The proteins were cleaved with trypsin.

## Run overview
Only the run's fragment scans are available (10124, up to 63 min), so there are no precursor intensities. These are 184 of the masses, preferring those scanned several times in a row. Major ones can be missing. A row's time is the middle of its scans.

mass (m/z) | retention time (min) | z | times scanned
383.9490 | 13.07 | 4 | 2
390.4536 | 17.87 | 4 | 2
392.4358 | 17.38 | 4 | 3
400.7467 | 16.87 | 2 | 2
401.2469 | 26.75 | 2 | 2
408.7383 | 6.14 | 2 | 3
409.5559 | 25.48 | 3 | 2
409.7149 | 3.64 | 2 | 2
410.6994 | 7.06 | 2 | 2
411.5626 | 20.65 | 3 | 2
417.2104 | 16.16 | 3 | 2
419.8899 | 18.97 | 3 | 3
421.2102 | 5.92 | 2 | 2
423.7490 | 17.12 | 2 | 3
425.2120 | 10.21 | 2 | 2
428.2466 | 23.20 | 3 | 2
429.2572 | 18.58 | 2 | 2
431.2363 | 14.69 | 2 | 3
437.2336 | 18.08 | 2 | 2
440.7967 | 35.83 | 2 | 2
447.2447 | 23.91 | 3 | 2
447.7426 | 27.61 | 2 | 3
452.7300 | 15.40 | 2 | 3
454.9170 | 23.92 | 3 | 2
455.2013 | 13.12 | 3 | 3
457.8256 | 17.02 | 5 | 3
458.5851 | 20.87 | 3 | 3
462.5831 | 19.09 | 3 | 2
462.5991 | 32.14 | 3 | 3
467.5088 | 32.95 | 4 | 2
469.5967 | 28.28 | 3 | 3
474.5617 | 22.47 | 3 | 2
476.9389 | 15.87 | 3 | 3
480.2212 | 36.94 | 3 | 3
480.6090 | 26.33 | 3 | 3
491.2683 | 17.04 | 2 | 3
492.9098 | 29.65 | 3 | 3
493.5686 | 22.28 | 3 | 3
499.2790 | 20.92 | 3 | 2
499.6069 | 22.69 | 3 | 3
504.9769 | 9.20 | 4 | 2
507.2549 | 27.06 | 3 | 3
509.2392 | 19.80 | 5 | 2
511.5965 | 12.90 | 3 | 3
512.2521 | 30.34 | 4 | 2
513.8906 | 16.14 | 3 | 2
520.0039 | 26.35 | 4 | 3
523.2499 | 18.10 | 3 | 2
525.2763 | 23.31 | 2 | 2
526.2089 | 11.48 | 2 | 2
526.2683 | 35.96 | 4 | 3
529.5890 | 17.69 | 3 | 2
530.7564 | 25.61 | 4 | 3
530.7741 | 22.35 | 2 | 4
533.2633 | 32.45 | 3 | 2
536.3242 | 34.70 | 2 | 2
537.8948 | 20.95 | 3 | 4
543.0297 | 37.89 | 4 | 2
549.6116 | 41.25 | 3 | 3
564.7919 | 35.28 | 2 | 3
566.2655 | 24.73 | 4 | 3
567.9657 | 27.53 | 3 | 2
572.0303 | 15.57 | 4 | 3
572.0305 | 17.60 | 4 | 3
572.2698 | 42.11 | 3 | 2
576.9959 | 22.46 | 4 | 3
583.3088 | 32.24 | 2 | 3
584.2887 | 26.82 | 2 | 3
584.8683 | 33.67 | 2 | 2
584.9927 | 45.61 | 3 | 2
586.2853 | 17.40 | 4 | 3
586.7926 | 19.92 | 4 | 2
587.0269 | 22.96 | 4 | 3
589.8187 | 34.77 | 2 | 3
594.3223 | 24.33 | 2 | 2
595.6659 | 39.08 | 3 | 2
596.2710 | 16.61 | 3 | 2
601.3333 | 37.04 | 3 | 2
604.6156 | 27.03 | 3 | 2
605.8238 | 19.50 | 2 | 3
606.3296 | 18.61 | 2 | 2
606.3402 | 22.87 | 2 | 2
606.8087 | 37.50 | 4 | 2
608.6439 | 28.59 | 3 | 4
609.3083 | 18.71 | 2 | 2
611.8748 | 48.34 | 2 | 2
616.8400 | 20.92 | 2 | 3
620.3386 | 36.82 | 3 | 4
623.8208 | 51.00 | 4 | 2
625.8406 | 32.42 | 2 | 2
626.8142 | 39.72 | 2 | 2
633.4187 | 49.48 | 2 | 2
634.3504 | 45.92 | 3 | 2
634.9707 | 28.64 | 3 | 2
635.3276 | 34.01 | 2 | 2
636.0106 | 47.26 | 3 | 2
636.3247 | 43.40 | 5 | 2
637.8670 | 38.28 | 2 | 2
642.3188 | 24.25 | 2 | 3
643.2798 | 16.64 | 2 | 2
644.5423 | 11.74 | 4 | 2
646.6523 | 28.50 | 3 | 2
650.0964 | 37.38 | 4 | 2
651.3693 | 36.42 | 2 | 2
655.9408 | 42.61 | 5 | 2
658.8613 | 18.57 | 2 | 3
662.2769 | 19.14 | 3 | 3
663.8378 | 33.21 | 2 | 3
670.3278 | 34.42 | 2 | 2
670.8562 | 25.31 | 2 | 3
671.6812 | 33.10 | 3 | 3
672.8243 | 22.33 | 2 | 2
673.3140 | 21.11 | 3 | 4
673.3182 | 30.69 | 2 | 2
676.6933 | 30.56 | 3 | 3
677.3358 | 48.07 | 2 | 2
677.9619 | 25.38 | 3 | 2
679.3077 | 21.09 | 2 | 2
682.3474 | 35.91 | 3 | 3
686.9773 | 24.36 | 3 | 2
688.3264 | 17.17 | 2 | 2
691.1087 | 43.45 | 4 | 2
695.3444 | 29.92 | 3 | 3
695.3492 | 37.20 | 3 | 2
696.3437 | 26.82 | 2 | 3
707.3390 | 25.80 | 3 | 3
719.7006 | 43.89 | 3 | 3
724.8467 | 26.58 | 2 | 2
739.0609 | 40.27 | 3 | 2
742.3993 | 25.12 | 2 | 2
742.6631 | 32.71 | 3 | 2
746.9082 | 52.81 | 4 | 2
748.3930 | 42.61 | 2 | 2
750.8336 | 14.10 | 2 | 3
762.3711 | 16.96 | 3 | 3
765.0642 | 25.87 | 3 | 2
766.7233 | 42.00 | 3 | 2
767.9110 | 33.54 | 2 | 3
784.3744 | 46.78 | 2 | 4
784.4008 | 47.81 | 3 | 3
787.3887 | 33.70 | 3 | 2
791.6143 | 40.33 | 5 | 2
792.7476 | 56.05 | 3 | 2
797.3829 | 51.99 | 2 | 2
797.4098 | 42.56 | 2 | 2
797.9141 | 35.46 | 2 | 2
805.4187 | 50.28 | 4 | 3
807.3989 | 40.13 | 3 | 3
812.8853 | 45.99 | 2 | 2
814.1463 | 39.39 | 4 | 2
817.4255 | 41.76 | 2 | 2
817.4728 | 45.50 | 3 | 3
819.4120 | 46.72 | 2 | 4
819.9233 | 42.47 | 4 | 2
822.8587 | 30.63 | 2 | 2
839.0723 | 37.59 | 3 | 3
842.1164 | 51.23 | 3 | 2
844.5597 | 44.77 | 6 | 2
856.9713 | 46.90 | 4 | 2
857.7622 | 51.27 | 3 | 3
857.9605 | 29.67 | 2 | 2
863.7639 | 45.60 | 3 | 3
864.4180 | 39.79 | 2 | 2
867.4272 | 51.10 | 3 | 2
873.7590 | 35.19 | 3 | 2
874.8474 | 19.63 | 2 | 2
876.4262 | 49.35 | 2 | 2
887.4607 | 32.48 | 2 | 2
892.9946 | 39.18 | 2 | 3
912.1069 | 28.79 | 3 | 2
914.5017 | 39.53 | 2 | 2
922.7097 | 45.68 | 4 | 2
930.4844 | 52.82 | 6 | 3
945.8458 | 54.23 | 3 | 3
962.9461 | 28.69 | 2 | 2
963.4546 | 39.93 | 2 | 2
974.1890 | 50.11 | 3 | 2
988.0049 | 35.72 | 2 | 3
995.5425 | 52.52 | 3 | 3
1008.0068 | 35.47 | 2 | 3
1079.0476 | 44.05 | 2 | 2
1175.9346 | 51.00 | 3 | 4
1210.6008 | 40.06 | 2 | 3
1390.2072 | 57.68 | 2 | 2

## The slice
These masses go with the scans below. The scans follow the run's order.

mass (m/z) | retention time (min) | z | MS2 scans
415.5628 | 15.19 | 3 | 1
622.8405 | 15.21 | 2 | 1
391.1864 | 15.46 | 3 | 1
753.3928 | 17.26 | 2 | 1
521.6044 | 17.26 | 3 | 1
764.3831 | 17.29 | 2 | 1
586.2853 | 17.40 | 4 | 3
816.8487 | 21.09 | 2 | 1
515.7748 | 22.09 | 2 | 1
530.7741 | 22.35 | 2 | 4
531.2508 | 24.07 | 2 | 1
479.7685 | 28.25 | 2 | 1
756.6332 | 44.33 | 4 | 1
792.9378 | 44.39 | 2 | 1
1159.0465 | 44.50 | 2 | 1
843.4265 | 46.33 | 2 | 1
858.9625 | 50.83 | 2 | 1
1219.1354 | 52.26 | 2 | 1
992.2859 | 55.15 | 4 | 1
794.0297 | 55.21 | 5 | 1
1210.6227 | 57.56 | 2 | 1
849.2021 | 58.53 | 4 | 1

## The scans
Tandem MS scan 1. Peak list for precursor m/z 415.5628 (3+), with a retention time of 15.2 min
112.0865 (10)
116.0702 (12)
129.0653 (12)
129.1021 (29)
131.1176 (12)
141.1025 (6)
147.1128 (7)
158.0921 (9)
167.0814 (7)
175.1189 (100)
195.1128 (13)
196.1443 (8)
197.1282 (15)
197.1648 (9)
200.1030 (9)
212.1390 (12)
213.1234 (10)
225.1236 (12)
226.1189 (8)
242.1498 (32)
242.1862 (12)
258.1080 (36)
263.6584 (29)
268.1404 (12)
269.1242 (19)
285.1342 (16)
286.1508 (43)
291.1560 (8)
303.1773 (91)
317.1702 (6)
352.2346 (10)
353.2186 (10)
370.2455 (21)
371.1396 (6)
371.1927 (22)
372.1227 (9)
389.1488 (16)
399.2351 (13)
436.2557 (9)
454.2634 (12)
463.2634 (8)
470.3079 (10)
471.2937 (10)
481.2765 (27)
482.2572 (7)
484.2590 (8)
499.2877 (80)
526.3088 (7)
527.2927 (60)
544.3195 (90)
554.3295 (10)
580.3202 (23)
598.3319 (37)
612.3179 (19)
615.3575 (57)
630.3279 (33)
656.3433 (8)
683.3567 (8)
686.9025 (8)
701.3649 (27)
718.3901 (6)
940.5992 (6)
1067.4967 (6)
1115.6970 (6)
Peak identities:
mz,ion
175.1189,y1
303.1773,y2
544.3195,y4
615.3575,y5
242.1862,b2
370.2455,b3
499.2877,b4
630.3279,b5
701.3649,b6
158.0921,y1-NH3
286.1508,y2-NH3
399.2351,y3-NH3
526.3088,y4-H2O
527.2927,y4-NH3
598.3319,y5-NH3
352.2346,b3-H2O
353.2186,b3-NH3
481.2765,b4-H2O
482.2572,b4-NH3
612.3179,b5-H2O
683.3567,b6-H2O
471.2937,a4
200.1030,internal-AQ
242.1498,internal-LQ
258.1080,internal-QE
371.1396,internal-QEM-H2O
371.1927,internal-LQE
389.1488,internal-QEM
112.0865,Imm-R-NH3
Best hit: KLQEMAQIQR, 99%

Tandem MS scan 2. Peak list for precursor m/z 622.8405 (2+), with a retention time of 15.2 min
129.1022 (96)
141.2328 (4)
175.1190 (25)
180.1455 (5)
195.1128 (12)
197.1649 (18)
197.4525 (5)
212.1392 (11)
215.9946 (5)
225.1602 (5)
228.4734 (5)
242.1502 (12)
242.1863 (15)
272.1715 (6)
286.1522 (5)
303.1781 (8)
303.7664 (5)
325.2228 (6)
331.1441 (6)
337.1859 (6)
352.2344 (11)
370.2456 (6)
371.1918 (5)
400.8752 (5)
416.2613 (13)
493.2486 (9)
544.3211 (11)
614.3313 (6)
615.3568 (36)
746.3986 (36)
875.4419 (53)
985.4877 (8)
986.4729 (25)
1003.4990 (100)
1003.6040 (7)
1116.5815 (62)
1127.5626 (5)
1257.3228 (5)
Same neutral mass as scan 1, in a different charge state and at about the same time. Recurring here: that scan's b2, b3, y1, y2, y4 and y5.
Peak identities:
mz,ion
175.1190,y1
303.1781,y2
416.2613,y3
544.3211,y4
615.3568,y5
746.3986,y6
875.4419,y7
1003.4990,y8
1116.5815,y9
242.1863,b2
370.2456,b3
286.1522,y2-NH3
985.4877,y8-H2O
986.4729,y8-NH3
493.2486,y8-H2O++
225.1602,b2-NH3
352.2344,b3-H2O
614.3313,precursor-NH3++
242.1502,internal-LQ
331.1441,internal-MAQ
371.1918,internal-LQE
Best hit: KLQEMAQIQR, 99%

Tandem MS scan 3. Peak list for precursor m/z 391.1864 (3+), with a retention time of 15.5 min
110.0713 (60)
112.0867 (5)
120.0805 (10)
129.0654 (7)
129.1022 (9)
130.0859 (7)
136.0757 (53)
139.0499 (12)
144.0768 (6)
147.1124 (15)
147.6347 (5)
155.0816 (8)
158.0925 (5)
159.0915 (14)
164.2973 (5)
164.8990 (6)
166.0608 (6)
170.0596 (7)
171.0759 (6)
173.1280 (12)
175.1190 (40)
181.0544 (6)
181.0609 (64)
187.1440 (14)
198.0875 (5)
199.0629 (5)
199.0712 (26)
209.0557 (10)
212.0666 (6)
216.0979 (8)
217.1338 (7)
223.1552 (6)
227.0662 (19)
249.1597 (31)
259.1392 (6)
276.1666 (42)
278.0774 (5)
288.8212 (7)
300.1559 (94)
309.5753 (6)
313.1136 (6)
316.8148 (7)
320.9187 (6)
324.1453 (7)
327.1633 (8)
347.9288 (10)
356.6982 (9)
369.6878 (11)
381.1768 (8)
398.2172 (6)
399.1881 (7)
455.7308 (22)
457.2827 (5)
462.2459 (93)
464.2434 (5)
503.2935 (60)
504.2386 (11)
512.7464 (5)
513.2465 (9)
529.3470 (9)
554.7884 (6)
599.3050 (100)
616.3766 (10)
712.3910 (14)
Peak identities:
mz,ion
175.1190,y1
276.1666,y2
462.2459,y3
599.3050,y4
300.1559,y4++
712.3910,y5
356.6982,y5++
464.2434,y7++
158.0925,y1-NH3
259.1392,y2-NH3
398.2172,y6-H2O++
455.7308,y7-NH3++
512.7464,y8-H2O++
513.2465,y8-NH3++
227.0662,b2-H2O
198.0875,internal-NT-H2O
216.0979,internal-NT
324.1453,internal-HW
110.0713,Imm-H
112.0867,Imm-R-NH3
159.0915,Imm-W
Best hit: EDNTIHWTR, 99%

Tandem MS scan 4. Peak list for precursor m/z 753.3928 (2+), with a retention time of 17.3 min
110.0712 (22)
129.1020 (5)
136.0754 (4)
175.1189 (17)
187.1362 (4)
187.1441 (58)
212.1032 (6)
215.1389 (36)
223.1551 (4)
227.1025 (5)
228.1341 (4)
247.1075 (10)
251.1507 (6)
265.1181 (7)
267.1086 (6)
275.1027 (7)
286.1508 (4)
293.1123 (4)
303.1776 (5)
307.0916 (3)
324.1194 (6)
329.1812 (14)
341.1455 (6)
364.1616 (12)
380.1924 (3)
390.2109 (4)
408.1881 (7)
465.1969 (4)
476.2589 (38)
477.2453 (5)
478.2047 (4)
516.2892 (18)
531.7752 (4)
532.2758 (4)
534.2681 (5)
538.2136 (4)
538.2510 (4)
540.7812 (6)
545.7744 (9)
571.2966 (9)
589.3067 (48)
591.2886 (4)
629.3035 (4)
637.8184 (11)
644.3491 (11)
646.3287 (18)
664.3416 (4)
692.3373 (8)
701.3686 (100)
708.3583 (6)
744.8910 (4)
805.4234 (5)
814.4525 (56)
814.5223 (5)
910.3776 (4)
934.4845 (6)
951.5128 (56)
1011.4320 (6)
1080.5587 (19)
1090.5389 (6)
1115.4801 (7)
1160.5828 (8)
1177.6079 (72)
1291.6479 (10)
Peak identities:
mz,ion
175.1189,y1
303.1776,y2
516.2892,y5
644.3491,y6
701.3686,y7
814.4525,y8
951.5128,y9
476.2589,y9++
1080.5587,y10
540.7812,y10++
1177.6079,y11
589.3067,y11++
1291.6479,y12
646.3287,y12++
215.1389,b2
329.1812,b3
692.3373,b6
805.4234,b7
286.1508,y2-NH3
934.4845,y9-NH3
531.7752,y10-H2O++
1160.5828,y11-NH3
637.8184,y12-NH3++
538.2510,b5-NH3
187.1441,a2
664.3416,a6
212.1032,internal-NP
223.1551,internal-HL-CO
227.1025,internal-PE
228.1341,internal-LN
251.1507,internal-HL
267.1086,internal-EH
341.1455,internal-NPE
364.1616,internal-PEH
380.1924,internal-EHL
477.2453,internal-PEHL
478.2047,internal-NPEH
534.2681,internal-PEHLG
110.0712,Imm-H
532.2758,y10-H2O++ M+1
Best hit: TLNPEHLGQGGVQR, 99%

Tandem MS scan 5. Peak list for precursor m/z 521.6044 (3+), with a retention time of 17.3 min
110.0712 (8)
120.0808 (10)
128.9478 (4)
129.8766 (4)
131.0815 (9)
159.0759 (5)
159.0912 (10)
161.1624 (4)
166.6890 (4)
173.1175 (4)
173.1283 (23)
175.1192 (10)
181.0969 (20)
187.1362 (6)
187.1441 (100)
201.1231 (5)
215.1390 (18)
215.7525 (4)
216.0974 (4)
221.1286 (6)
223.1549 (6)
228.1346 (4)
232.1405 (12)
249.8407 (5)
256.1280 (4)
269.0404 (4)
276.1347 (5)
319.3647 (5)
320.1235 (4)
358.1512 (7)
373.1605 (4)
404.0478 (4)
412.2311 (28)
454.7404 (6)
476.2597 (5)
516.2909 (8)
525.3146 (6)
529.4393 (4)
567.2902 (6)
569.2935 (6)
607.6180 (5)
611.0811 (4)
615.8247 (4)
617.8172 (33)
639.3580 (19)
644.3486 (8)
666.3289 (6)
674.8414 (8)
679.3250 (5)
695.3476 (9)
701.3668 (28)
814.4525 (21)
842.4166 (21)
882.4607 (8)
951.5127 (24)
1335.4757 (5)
Compared with scan 4, the neutral mass is about 57.02 Da heavier. The peaks in common include that scan's b2, y1, y5, y6, y7, y8, y9 and y9++. Shifted by that mass, divided by the ion's charge: that scan's y10++ to 569.2935, y11++ to 617.8172, y12++ to 674.8414.
Peak identities:
mz,ion
175.1192,y1
516.2909,y5
644.3486,y6
701.3668,y7
814.4525,y8
951.5127,y9
476.2597,y9++
569.2935,y10++
617.8172,y11++
674.8414,y12++
215.1390,b2
666.3289,y12-NH3++
187.1441,a2
228.1346,internal-LN
110.0712,Imm-H
Best hit: TLNPE[+57.0215]HLGQGGVQR, 90%

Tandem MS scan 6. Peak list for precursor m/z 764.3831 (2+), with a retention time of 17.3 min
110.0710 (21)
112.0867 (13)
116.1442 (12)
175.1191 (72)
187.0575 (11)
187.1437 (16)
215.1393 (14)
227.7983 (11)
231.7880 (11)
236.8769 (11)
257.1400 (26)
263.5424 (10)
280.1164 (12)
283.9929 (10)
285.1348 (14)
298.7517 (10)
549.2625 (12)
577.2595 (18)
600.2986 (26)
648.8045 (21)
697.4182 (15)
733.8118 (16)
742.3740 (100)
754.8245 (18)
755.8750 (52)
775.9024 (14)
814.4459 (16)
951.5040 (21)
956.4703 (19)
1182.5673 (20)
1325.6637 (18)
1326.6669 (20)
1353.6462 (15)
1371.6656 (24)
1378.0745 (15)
Peak identities:
mz,ion
175.1191,y1
814.4459,y8
951.5040,y9
600.2986,y11++
215.1393,b2
577.2595,b5
1353.6462,b13
1182.5673,y11-NH3
648.8045,y12-NH3++
187.1437,a2
549.2625,a5
1325.6637,a13
755.8750,precursor-NH3++
110.0710,Imm-H
112.0867,Imm-R-NH3
1326.6669,a13 M+1
Best hit: TLNPEHLGQGGVQR with a sodium ion in place of a proton (+21.982 Da); the site is not settled, 40% / something unlisted, 60%

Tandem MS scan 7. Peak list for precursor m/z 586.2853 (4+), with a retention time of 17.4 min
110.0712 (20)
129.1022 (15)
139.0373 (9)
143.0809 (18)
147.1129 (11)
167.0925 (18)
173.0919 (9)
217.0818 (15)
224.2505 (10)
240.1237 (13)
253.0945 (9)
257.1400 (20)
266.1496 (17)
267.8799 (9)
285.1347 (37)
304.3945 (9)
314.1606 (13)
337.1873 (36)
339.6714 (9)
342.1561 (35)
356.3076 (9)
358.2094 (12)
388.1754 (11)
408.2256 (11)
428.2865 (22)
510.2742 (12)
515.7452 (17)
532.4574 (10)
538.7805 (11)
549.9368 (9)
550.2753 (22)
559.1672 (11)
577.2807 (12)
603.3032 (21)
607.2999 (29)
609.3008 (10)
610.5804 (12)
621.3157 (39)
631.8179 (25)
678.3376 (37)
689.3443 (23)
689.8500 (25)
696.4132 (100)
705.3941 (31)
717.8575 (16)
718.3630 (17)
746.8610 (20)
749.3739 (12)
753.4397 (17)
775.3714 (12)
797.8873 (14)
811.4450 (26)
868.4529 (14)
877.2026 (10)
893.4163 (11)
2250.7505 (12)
Peak identities:
mz,ion
147.1129,y1
696.4132,y7
811.4450,y8
510.2742,y10++
603.3032,y12++
689.3443,y14++
746.8610,y15++
342.1561,b2
607.2999,b5
678.3376,b6
339.6714,b6++
749.3739,b7
129.1022,y1-H2O
167.0925,a1
314.1606,a2
266.1496,internal-PPA
337.1873,internal-PPAA
408.2256,internal-PPAAA
110.0712,Imm-H
689.8500,y14++ M+1
Best hit: H[+57.0215]FPPAAATDTAADAHDPARPGAK, 45% / [+57.0215]-HFPPAAATDTAADAHDPARPGAK, 10% / something unlisted, 45%
These differ only in where the modification sits.

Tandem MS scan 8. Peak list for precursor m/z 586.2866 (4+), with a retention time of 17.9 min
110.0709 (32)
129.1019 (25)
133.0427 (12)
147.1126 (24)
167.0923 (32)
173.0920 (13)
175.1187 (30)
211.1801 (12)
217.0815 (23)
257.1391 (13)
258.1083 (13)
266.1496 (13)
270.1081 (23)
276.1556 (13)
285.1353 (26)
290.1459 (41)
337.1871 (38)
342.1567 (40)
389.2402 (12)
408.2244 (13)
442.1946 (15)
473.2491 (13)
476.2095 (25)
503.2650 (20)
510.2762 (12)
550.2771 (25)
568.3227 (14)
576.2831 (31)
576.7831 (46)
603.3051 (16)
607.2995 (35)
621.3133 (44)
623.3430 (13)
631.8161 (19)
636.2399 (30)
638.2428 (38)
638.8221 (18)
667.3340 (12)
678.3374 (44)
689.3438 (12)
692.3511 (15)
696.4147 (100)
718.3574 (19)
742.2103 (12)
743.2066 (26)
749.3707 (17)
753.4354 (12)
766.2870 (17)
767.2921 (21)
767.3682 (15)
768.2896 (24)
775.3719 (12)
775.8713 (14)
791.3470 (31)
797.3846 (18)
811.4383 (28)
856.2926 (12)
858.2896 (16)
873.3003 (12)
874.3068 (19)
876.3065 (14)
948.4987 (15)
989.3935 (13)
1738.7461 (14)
Peak identities:
mz,ion
147.1126,y1
696.4147,y7
811.4383,y8
948.4987,y9
510.2762,y10++
603.3051,y12++
638.8221,y13++
689.3438,y14++
797.3846,y16++
342.1567,b2
607.2995,b5
678.3374,b6
749.3707,b7
129.1019,y1-H2O
167.0923,a1
258.1083,internal-AAD
266.1496,internal-PPA
337.1871,internal-PPAA
408.2244,internal-PPAAA
110.0709,Imm-H
Best hit: H[+57.0215]FPPAAATDTAADAHDPARPGAK, 40% / HFPPAAATDTAAD[+57.0215]AHDPARPGAK, 10% / HFPPAAATD[+57.0215]TAADAHDPARPGAK, 10% / [+57.0215]-HFPPAAATDTAADAHDPARPGAK, 10% / something unlisted, 30%
These differ only in where the modification sits.

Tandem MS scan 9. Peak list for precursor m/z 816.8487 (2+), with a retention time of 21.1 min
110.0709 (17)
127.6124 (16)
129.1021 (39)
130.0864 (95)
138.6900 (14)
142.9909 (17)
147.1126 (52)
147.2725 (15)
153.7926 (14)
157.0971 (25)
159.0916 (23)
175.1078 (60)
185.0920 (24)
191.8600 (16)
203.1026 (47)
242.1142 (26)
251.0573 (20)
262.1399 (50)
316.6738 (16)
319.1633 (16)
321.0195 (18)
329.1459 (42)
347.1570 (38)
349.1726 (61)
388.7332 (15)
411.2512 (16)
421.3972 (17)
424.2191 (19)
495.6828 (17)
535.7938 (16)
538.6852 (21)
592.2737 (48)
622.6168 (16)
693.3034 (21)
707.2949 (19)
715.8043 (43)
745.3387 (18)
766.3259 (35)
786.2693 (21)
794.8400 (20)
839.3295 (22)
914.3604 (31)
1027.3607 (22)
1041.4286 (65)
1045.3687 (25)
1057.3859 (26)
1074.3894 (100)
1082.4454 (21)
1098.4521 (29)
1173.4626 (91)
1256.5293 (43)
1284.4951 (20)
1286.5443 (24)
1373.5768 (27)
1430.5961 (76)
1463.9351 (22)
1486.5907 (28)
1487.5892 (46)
Peak identities:
mz,ion
147.1126,y1
262.1399,y2
349.1726,y3
592.2737,y5
914.3604,y8
1074.3894,y9
1173.4626,y10
1286.5443,y11
1373.5768,y12
1430.5961,y13
715.8043,y13++
766.3259,y14++
203.1026,b2
347.1570,b4
1041.4286,b10
1098.4521,b11
1486.5907,b14
129.1021,y1-H2O
130.0864,y1-NH3
839.3295,y7-H2O
707.2949,y13-NH3++
185.0920,b2-H2O
242.1142,b3-H2O
329.1459,b4-H2O
175.1078,a2
319.1633,a4
159.0916,Imm-W
1487.5892,b14 M+1
Best hit: TTGSIVC[+57.0215]GQDGWSDK with a sodium ion in place of a proton (+21.982 Da) (unlocalised), 90%

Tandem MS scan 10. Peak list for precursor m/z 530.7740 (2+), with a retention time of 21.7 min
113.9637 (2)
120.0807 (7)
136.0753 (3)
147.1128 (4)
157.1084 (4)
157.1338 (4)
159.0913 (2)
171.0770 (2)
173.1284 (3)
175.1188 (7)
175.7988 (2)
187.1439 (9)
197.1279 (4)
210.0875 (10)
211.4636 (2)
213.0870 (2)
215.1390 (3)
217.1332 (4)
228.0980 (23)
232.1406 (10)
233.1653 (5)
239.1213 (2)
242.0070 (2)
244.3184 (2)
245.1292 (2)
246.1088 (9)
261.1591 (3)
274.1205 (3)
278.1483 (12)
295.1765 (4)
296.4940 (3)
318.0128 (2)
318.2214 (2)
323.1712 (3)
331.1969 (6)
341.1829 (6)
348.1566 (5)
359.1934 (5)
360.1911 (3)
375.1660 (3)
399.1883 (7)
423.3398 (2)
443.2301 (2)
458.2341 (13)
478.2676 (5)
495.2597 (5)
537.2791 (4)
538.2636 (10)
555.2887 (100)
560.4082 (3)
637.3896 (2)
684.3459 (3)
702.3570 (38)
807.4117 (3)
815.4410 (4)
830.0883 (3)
Peak identities:
mz,ion
175.1188,y1
232.1406,y2
458.2341,y4
555.2887,y5
278.1483,y5++
702.3570,y6
815.4410,y7
246.1088,b3
359.1934,b4
157.1084,y1-H2O
537.2791,y5-H2O
538.2636,y5-NH3
684.3459,y6-H2O
228.0980,b3-H2O
341.1829,b4-H2O
331.1969,a4
187.1439,internal-TL-CO
197.1279,internal-TL-H2O
215.1390,internal-TL
217.1332,internal-FP-CO
233.1653,internal-LF-CO
245.1292,internal-FP
261.1591,internal-LF
120.0807,Imm-F
Best hit: GSTLFPPEGR, 99%

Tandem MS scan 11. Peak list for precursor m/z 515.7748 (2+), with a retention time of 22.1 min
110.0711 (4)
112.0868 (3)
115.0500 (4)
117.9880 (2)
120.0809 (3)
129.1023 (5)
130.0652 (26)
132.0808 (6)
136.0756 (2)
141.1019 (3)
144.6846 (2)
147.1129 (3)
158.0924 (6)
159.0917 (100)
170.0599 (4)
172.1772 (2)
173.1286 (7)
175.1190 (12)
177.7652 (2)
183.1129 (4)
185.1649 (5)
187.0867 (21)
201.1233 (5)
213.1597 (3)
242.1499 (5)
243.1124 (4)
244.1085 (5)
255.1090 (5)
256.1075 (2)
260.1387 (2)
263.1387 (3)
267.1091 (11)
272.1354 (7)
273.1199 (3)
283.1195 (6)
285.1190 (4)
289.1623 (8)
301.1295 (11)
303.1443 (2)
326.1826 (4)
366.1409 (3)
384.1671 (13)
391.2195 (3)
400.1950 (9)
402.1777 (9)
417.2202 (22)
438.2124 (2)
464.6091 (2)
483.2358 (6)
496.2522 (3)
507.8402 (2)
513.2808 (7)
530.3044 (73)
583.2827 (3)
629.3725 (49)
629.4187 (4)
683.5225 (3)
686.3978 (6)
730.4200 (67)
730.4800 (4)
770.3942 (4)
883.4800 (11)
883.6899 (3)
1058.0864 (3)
Peak identities:
mz,ion
175.1190,y1
289.1623,y2
417.2202,y3
530.3044,y4
629.3725,y5
730.4200,y6
115.0500,b2
301.1295,b3
402.1777,b4
158.0924,y1-NH3
272.1354,y2-NH3
400.1950,y3-NH3
513.2808,y4-NH3
283.1195,b3-H2O
384.1671,b4-H2O
483.2358,b5-H2O
173.1286,internal-TV-CO
183.1129,internal-TV-H2O
185.1649,internal-VI-CO
201.1233,internal-TV
213.1597,internal-VI
242.1499,internal-IQ
244.1085,internal-GW
112.0868,Imm-R-NH3
159.0917,Imm-W
Best hit: GGWTVIQNR, 99%

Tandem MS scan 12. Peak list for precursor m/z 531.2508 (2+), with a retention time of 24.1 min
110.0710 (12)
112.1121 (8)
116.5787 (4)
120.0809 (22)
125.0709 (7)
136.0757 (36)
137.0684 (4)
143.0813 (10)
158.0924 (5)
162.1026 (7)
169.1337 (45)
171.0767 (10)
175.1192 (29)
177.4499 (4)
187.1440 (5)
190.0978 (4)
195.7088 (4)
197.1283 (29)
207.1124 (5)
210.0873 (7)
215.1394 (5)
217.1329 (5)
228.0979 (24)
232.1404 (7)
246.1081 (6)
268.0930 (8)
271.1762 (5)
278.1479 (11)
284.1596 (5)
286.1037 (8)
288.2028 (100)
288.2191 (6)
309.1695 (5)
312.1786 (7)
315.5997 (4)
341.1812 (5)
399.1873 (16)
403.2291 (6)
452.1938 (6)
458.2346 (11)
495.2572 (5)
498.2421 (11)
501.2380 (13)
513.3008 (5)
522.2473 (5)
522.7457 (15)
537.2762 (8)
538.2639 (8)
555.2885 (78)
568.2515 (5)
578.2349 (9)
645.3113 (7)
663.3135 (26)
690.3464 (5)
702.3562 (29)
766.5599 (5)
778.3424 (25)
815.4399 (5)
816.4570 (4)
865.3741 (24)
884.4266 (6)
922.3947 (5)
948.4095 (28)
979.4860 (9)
Peak identities:
mz,ion
175.1192,y1
288.2028,y2
403.2291,y3
663.3135,y5
778.3424,y6
865.3741,y7
922.3947,y8
197.1283,b2
284.1596,b3
399.1873,b4
158.0924,y1-NH3
271.1762,y2-NH3
112.1121,a1
169.1337,a2
522.2473,precursor-H2O++
Best hit: [+26.0157]-LGSDMEDLR, 80% / something unlisted, 20%

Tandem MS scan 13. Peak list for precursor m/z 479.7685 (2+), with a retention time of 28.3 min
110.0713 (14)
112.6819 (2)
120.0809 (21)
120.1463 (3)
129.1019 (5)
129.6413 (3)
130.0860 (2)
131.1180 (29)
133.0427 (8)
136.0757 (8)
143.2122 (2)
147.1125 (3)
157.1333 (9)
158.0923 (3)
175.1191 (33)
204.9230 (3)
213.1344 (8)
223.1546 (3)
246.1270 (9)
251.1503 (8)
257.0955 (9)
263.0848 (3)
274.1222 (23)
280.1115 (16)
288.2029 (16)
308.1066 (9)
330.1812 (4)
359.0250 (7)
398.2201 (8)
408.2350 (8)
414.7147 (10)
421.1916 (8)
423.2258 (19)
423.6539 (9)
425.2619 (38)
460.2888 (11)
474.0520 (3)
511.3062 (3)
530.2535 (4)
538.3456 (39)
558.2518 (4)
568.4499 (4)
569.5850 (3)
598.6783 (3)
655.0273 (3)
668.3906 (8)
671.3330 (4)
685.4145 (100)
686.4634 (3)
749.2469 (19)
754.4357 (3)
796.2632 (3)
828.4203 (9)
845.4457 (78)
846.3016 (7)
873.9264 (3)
Peak identities:
mz,ion
175.1191,y1
288.2029,y2
425.2619,y3
538.3456,y4
685.4145,y5
845.4457,y6
423.2258,y6++
274.1222,b2
421.1916,b3
671.3330,b5
158.0923,y1-NH3
408.2350,y3-NH3
668.3906,y5-NH3
828.4203,y6-NH3
414.7147,y6-NH3++
246.1270,a2
223.1546,internal-LH-CO
251.1503,internal-LH
280.1115,internal-C[+57.0215]F-CO
308.1066,internal-C[+57.0215]F
398.2201,internal-FLH
511.3062,internal-FLHL
558.2518,internal-C[+57.0215]FLH
110.0713,Imm-H
120.0809,Imm-F
133.0427,Imm-C(cam)
Best hit: IC[+57.0215]FLHLR, 99%

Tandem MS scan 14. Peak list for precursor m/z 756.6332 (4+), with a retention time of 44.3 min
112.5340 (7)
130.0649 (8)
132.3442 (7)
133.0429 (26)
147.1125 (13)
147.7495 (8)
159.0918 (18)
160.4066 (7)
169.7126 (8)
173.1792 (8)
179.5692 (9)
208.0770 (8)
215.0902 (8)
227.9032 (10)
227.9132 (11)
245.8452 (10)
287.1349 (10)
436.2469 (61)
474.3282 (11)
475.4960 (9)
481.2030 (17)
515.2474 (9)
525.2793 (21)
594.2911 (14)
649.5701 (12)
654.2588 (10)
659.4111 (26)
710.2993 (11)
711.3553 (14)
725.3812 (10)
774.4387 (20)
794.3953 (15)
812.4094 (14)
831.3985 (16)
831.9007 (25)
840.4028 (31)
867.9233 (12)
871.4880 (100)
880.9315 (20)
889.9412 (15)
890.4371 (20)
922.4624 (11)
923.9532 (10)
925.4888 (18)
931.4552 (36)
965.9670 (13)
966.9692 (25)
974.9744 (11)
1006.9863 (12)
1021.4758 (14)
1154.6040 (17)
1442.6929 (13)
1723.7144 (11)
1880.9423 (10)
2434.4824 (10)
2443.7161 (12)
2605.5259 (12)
Peak identities:
mz,ion
147.1125,y1
474.3282,y4
659.4111,y6
774.4387,y7
871.4880,y8
436.2469,y8++
525.2793,b5
711.3553,b6
812.4094,b7
925.4888,b8
840.4028,b14++
889.9412,b15++
794.3953,b7-H2O
831.3985,b14-H2O++
831.9007,b14-NH3++
880.9315,b15-H2O++
931.4552,b16-H2O++
287.1349,internal-GQT
133.0429,Imm-C(cam)
159.0918,Imm-W
890.4371,b15++ M+1
Best hit: RPGDVWTLLDQC[+57.0215]HTVTC[+57.0215]LPDGQTLLK, 90%

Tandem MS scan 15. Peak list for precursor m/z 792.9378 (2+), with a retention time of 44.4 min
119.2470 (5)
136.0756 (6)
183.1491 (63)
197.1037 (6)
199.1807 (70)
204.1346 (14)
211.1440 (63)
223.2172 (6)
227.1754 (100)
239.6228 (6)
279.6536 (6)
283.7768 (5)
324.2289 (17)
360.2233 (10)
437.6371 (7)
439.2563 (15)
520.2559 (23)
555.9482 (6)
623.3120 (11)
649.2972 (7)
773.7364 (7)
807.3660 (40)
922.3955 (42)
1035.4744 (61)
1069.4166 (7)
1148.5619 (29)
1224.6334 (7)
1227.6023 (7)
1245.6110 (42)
Peak identities:
mz,ion
204.1346,y2
360.2233,y4
520.2559,y5
649.2972,y6
807.3660,y8
922.3955,y9
1035.4744,y10
1148.5619,y11
1245.6110,y12
623.3120,y12++
227.1754,b2
1227.6023,y12-H2O
199.1807,a2
183.1491,internal-IP-CO
211.1440,internal-IP
324.2289,internal-LIP
439.2563,internal-PLLD
Best hit: LLIPLLDGTEC[+57.0215]GVGK, 99%

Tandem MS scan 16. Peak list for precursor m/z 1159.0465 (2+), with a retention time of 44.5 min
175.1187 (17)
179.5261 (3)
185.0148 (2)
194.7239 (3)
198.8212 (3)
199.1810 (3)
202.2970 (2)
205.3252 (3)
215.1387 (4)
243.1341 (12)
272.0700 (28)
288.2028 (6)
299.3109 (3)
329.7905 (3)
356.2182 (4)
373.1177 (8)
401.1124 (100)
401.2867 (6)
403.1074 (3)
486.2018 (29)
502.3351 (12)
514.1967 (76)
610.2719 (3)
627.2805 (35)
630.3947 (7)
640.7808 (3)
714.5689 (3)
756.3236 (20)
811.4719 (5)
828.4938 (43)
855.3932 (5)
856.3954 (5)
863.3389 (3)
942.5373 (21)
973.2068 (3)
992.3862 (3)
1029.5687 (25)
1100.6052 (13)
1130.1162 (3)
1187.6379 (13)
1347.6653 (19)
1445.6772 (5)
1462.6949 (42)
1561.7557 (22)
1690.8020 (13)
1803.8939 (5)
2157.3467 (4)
Peak identities:
mz,ion
175.1187,y1
288.2028,y2
401.2867,y3
502.3351,y4
630.3947,y5
828.4938,y7
942.5373,y8
1029.5687,y9
1100.6052,y10
1187.6379,y11
1347.6653,y12
1462.6949,y13
1561.7557,y14
1690.8020,y15
1803.8939,y16
272.0700,b2
401.1124,b3
514.1967,b4
627.2805,b5
756.3236,b6
855.3932,b7
811.4719,y7-NH3
1445.6772,y13-NH3
373.1177,a3
486.2018,a4
215.1387,internal-TL
243.1341,internal-EI
356.2182,internal-EIL
856.3954,b7 M+1
Best hit: C[+57.0215]Q[-17.0265]EILEVDC[+57.0215]SASNPTQTLLR, 75% / something unlisted, 25%

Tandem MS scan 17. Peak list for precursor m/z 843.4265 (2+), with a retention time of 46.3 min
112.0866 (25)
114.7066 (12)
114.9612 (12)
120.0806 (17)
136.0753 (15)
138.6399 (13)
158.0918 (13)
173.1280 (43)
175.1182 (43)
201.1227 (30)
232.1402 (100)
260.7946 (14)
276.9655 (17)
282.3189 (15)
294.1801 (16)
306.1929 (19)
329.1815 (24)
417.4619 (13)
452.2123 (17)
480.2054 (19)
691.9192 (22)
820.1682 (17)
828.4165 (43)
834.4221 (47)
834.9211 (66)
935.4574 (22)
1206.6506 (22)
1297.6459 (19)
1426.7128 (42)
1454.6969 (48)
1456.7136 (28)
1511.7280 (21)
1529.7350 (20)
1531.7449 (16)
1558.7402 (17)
Peak identities: -
Best hit: no reliable match

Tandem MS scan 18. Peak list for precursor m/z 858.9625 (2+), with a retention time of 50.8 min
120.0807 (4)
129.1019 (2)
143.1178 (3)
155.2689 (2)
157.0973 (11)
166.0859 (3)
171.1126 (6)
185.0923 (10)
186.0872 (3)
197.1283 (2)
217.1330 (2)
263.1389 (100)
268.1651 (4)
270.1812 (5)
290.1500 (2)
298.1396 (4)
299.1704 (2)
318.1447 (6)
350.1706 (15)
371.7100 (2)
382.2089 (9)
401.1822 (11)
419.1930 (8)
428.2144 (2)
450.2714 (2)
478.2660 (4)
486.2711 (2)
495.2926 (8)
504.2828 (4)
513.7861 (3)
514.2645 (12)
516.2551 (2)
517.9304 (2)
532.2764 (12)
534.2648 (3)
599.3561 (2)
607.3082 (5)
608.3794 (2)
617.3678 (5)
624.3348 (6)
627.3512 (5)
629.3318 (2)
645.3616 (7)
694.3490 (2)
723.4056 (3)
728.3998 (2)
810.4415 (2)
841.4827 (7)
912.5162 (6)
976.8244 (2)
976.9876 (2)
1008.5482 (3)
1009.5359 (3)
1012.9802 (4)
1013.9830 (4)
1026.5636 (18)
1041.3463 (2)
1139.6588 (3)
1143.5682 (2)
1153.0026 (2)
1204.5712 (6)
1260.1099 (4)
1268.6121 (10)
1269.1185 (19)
Peak identities:
mz,ion
166.0859,y1
263.1389,y2
350.1706,y3
268.1651,b3
532.2764,b5
645.3616,b6
841.4827,b8
912.5162,b9
1026.5636,b10
514.2645,b5-H2O
627.3512,b6-H2O
1008.5482,b10-H2O
1009.5359,b10-NH3
504.2828,a5
617.3678,a6
143.1178,internal-VA-CO
157.0973,internal-SP-CO
171.1126,internal-VA
185.0923,internal-SP
186.0872,internal-AN
197.1283,internal-PV
299.1704,internal-ANI
318.1447,internal-PGY
382.2089,internal-PVAN
419.1930,internal-PGYT
428.2144,internal-ANIE
495.2926,internal-PVANI
624.3348,internal-PVANIE
629.3318,internal-PGYTIP
120.0807,Imm-F
Best hit: IPGYTIPVANIEVSPF, 99%

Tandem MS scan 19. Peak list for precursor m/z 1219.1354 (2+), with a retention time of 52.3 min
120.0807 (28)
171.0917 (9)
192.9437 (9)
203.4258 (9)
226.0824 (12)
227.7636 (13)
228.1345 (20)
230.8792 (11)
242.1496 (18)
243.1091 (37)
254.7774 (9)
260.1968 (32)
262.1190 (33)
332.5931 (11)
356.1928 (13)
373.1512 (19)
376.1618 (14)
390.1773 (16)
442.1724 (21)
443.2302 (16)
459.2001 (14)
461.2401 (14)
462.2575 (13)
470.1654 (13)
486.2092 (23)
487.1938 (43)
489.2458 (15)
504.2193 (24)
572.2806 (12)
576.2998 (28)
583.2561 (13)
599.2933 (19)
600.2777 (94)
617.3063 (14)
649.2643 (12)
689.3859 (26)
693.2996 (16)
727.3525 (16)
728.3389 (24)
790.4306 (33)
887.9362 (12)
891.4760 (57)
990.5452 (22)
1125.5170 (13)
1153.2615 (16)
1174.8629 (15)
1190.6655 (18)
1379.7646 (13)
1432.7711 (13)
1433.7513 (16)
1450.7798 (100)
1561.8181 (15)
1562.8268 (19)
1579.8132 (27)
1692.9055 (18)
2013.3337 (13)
Peak identities:
mz,ion
260.1968,y2
462.2575,y4
576.2998,y5
689.3859,y6
790.4306,y7
891.4760,y8
990.5452,y9
1190.6655,y11
1450.7798,y13
1579.8132,y14
1692.9055,y15
243.1091,b2
390.1773,b3
504.2193,b4
617.3063,b5
1432.7711,y13-H2O
1433.7513,y13-NH3
1561.8181,y14-H2O
226.0824,b2-NH3
373.1512,b3-NH3
486.2092,b4-H2O
487.1938,b4-NH3
599.2933,b5-H2O
600.2777,b5-NH3
727.3525,b6-H2O
728.3389,b6-NH3
228.1345,internal-NL
242.1496,internal-LQ
262.1190,internal-NF
356.1928,internal-NLQ
376.1618,internal-NFN
461.2401,internal-PYSL
489.2458,internal-NFNL
120.0807,Imm-F
1562.8268,y14-H2O M+1
Best hit: QNFNLQLEPYSLVTTLNSDLK, 99%

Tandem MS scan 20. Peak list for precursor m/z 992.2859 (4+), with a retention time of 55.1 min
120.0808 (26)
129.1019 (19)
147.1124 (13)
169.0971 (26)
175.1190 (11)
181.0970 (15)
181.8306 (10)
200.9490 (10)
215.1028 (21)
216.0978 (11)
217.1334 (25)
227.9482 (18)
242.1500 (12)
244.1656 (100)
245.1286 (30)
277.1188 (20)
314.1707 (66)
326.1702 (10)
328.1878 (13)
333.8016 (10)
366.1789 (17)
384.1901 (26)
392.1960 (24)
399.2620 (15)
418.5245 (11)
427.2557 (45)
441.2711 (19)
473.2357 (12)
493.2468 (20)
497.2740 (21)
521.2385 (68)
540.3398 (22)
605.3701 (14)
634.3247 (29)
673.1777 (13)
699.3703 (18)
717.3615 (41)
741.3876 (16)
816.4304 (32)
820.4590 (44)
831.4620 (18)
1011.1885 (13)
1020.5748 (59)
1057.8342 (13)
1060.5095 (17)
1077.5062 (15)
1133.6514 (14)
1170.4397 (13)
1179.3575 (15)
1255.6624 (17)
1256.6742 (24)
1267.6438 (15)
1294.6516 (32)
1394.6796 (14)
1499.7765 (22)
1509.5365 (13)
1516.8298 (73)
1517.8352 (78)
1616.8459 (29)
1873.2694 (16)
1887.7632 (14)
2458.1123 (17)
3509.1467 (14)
Peak identities:
mz,ion
147.1124,y1
244.1656,y2
605.3701,y5
820.4590,y7
1020.5748,y9
1133.6514,y10
1516.8298,y14
215.1028,b2
314.1707,b3
427.2557,b4
540.3398,b5
831.4620,b7
1616.8459,b15
129.1019,y1-H2O
441.2711,y4-NH3
1255.6624,b11-NH3
1499.7765,b14-H2O
399.2620,a4
328.1878,internal-DVL
384.1901,internal-PASQ
392.1960,internal-PFF
497.2740,internal-PASQL
521.2385,internal-PFFE
634.3247,internal-PFFEI
120.0808,Imm-F
1256.6742,b11-NH3 M+1
1517.8352,y14 M+1
Best hit: VDVLIQYSKPEASSVPFFEITVPASQLTVSQFTLPK, 90%

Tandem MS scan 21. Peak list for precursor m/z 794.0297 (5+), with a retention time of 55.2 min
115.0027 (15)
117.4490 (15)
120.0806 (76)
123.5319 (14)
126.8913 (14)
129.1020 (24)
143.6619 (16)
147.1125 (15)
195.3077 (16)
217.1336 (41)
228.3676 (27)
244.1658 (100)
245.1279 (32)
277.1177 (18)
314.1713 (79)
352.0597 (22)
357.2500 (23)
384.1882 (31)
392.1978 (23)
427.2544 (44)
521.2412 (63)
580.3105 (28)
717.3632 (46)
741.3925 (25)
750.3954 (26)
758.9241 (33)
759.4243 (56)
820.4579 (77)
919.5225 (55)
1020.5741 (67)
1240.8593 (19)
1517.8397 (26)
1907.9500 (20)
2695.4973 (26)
The same neutral mass as scan 20, in a different charge state and at about the same time. Recurring here: that scan's b3, b4, y1, y2, y7 and y9.
Peak identities:
mz,ion
147.1125,y1
244.1658,y2
357.2500,y3
820.4579,y7
919.5225,y8
1020.5741,y9
758.9241,y14++
314.1713,b3
427.2544,b4
129.1020,y1-H2O
750.3954,b14-H2O++
217.1336,internal-PF-CO
245.1279,internal-PF
277.1177,internal-FE
384.1882,internal-PASQ
392.1978,internal-PFF
521.2412,internal-PFFE
120.0806,Imm-F
759.4243,y14++ M+1
Best hit: VDVLIQYSKPEASSVPFFEITVPASQLTVSQFTLPK, 90%

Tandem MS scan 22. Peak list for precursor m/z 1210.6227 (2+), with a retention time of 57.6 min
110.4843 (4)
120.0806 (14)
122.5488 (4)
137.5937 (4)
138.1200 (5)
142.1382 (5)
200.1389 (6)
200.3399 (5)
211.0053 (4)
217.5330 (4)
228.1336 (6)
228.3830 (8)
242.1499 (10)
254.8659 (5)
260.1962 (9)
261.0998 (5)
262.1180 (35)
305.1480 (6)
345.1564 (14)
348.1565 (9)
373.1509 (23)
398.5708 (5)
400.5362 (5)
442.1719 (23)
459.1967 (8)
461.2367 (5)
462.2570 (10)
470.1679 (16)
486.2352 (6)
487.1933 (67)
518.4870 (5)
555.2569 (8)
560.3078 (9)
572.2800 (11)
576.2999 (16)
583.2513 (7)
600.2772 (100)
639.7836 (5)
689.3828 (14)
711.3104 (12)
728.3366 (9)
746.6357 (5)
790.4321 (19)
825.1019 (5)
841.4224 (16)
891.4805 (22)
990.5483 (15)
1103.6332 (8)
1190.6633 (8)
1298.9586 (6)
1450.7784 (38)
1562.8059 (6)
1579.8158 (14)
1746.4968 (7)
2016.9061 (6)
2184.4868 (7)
Compared with scan 19, the neutral mass is about 17.03 Da lighter. Shared peaks include that scan's y5, y6, y7, y8, y9, y11, y13 and y14. Moved by the same mass: that scan's b3 to 373.1509, b4 to 487.1933, b5 to 600.2772.
Peak identities:
mz,ion
260.1962,y2
462.2570,y4
576.2999,y5
689.3828,y6
790.4321,y7
891.4805,y8
990.5483,y9
1103.6332,y10
1190.6633,y11
1450.7784,y13
1579.8158,y14
373.1509,b3
487.1933,b4
600.2772,b5
728.3366,b6
841.4224,b7
1562.8059,y14-NH3
470.1679,b4-NH3
583.2513,b5-NH3
711.3104,b6-NH3
345.1564,a3
459.1967,a4
572.2800,a5
200.1389,internal-NL-CO
228.1336,internal-NL
242.1499,internal-LQ
262.1180,internal-NF
348.1565,internal-PYS
461.2367,internal-PYSL
560.3078,internal-PYSLV
120.0806,Imm-F
Best hit: [-17.0265]-QNFNLQLEPYSLVTTLNSDLK, 99%

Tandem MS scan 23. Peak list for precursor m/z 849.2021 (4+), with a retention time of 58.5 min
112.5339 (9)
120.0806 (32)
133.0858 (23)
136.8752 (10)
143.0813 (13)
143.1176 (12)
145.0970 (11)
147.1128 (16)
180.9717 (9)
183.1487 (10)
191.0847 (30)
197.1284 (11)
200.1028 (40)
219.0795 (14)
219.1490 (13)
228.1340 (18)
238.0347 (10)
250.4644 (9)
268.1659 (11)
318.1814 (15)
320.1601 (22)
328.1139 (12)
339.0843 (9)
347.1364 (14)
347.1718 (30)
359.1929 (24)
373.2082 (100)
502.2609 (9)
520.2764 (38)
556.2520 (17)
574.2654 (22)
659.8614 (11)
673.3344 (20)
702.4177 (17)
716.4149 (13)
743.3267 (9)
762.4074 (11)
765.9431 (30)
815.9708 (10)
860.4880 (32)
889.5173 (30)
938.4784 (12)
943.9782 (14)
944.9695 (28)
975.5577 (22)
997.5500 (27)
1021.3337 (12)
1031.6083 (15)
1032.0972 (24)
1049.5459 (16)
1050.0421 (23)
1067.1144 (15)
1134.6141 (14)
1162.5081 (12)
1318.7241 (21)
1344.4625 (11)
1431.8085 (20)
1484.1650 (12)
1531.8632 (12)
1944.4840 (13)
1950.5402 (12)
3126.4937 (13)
Peak identities:
mz,ion
147.1128,y1
373.2082,y3
520.2764,y4
860.4880,y8
997.5500,y9
1134.6141,y10
1318.7241,y12
659.8614,y12++
1431.8085,y13
716.4149,y13++
765.9431,y14++
1067.1144,y20++
219.0795,b2
347.1364,b3
574.2654,b6
673.3344,b7
1162.5081,b12
502.2609,y4-H2O
556.2520,b6-H2O
191.0847,a2
228.1340,internal-GGL
318.1814,internal-AFV
320.1601,internal-TAF
120.0806,Imm-F
Best hit: SMQGGLVGSDETVALTAFVVIALHHGLAVFPEK, 99%

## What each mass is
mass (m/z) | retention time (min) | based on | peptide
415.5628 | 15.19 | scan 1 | KLQEMAQIQR
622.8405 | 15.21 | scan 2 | KLQEMAQIQR
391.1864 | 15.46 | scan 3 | EDNTIHWTR
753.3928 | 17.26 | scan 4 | TLNPEHLGQGGVQR
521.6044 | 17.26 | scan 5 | TLNPE[+57.0215]HLGQGGVQR
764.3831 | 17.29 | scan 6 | TLNPEHLGQGGVQR, carrying a sodium ion in place of a proton (+21.982 Da) at an undetermined site (only a guess)
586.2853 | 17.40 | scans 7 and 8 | H[+57.0215]FPPAAATDTAADAHDPARPGAK (only a guess)
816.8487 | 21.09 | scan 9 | TTGSIVC[+57.0215]GQDGWSDK with a sodium ion in place of a proton (+21.982 Da); the site is not settled
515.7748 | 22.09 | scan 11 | GGWTVIQNR
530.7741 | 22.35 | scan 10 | GSTLFPPEGR
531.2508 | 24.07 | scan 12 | [+26.0157]-LGSDMEDLR (uncertain)
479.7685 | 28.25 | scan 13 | IC[+57.0215]FLHLR
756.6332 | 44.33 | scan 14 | RPGDVWTLLDQC[+57.0215]HTVTC[+57.0215]LPDGQTLLK
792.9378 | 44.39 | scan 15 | LLIPLLDGTEC[+57.0215]GVGK
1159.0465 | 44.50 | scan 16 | C[+57.0215]Q[-17.0265]EILEVDC[+57.0215]SASNPTQTLLR (uncertain)
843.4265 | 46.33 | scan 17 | unlabelled
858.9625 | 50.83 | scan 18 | IPGYTIPVANIEVSPF
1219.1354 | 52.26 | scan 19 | QNFNLQLEPYSLVTTLNSDLK
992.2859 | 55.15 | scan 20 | VDVLIQYSKPEASSVPFFEITVPASQLTVSQFTLPK
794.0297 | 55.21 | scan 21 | VDVLIQYSKPEASSVPFFEITVPASQLTVSQFTLPK
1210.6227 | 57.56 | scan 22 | [-17.0265]-QNFNLQLEPYSLVTTLNSDLK
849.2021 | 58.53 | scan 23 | SMQGGLVGSDETVALTAFVVIALHHGLAVFPEK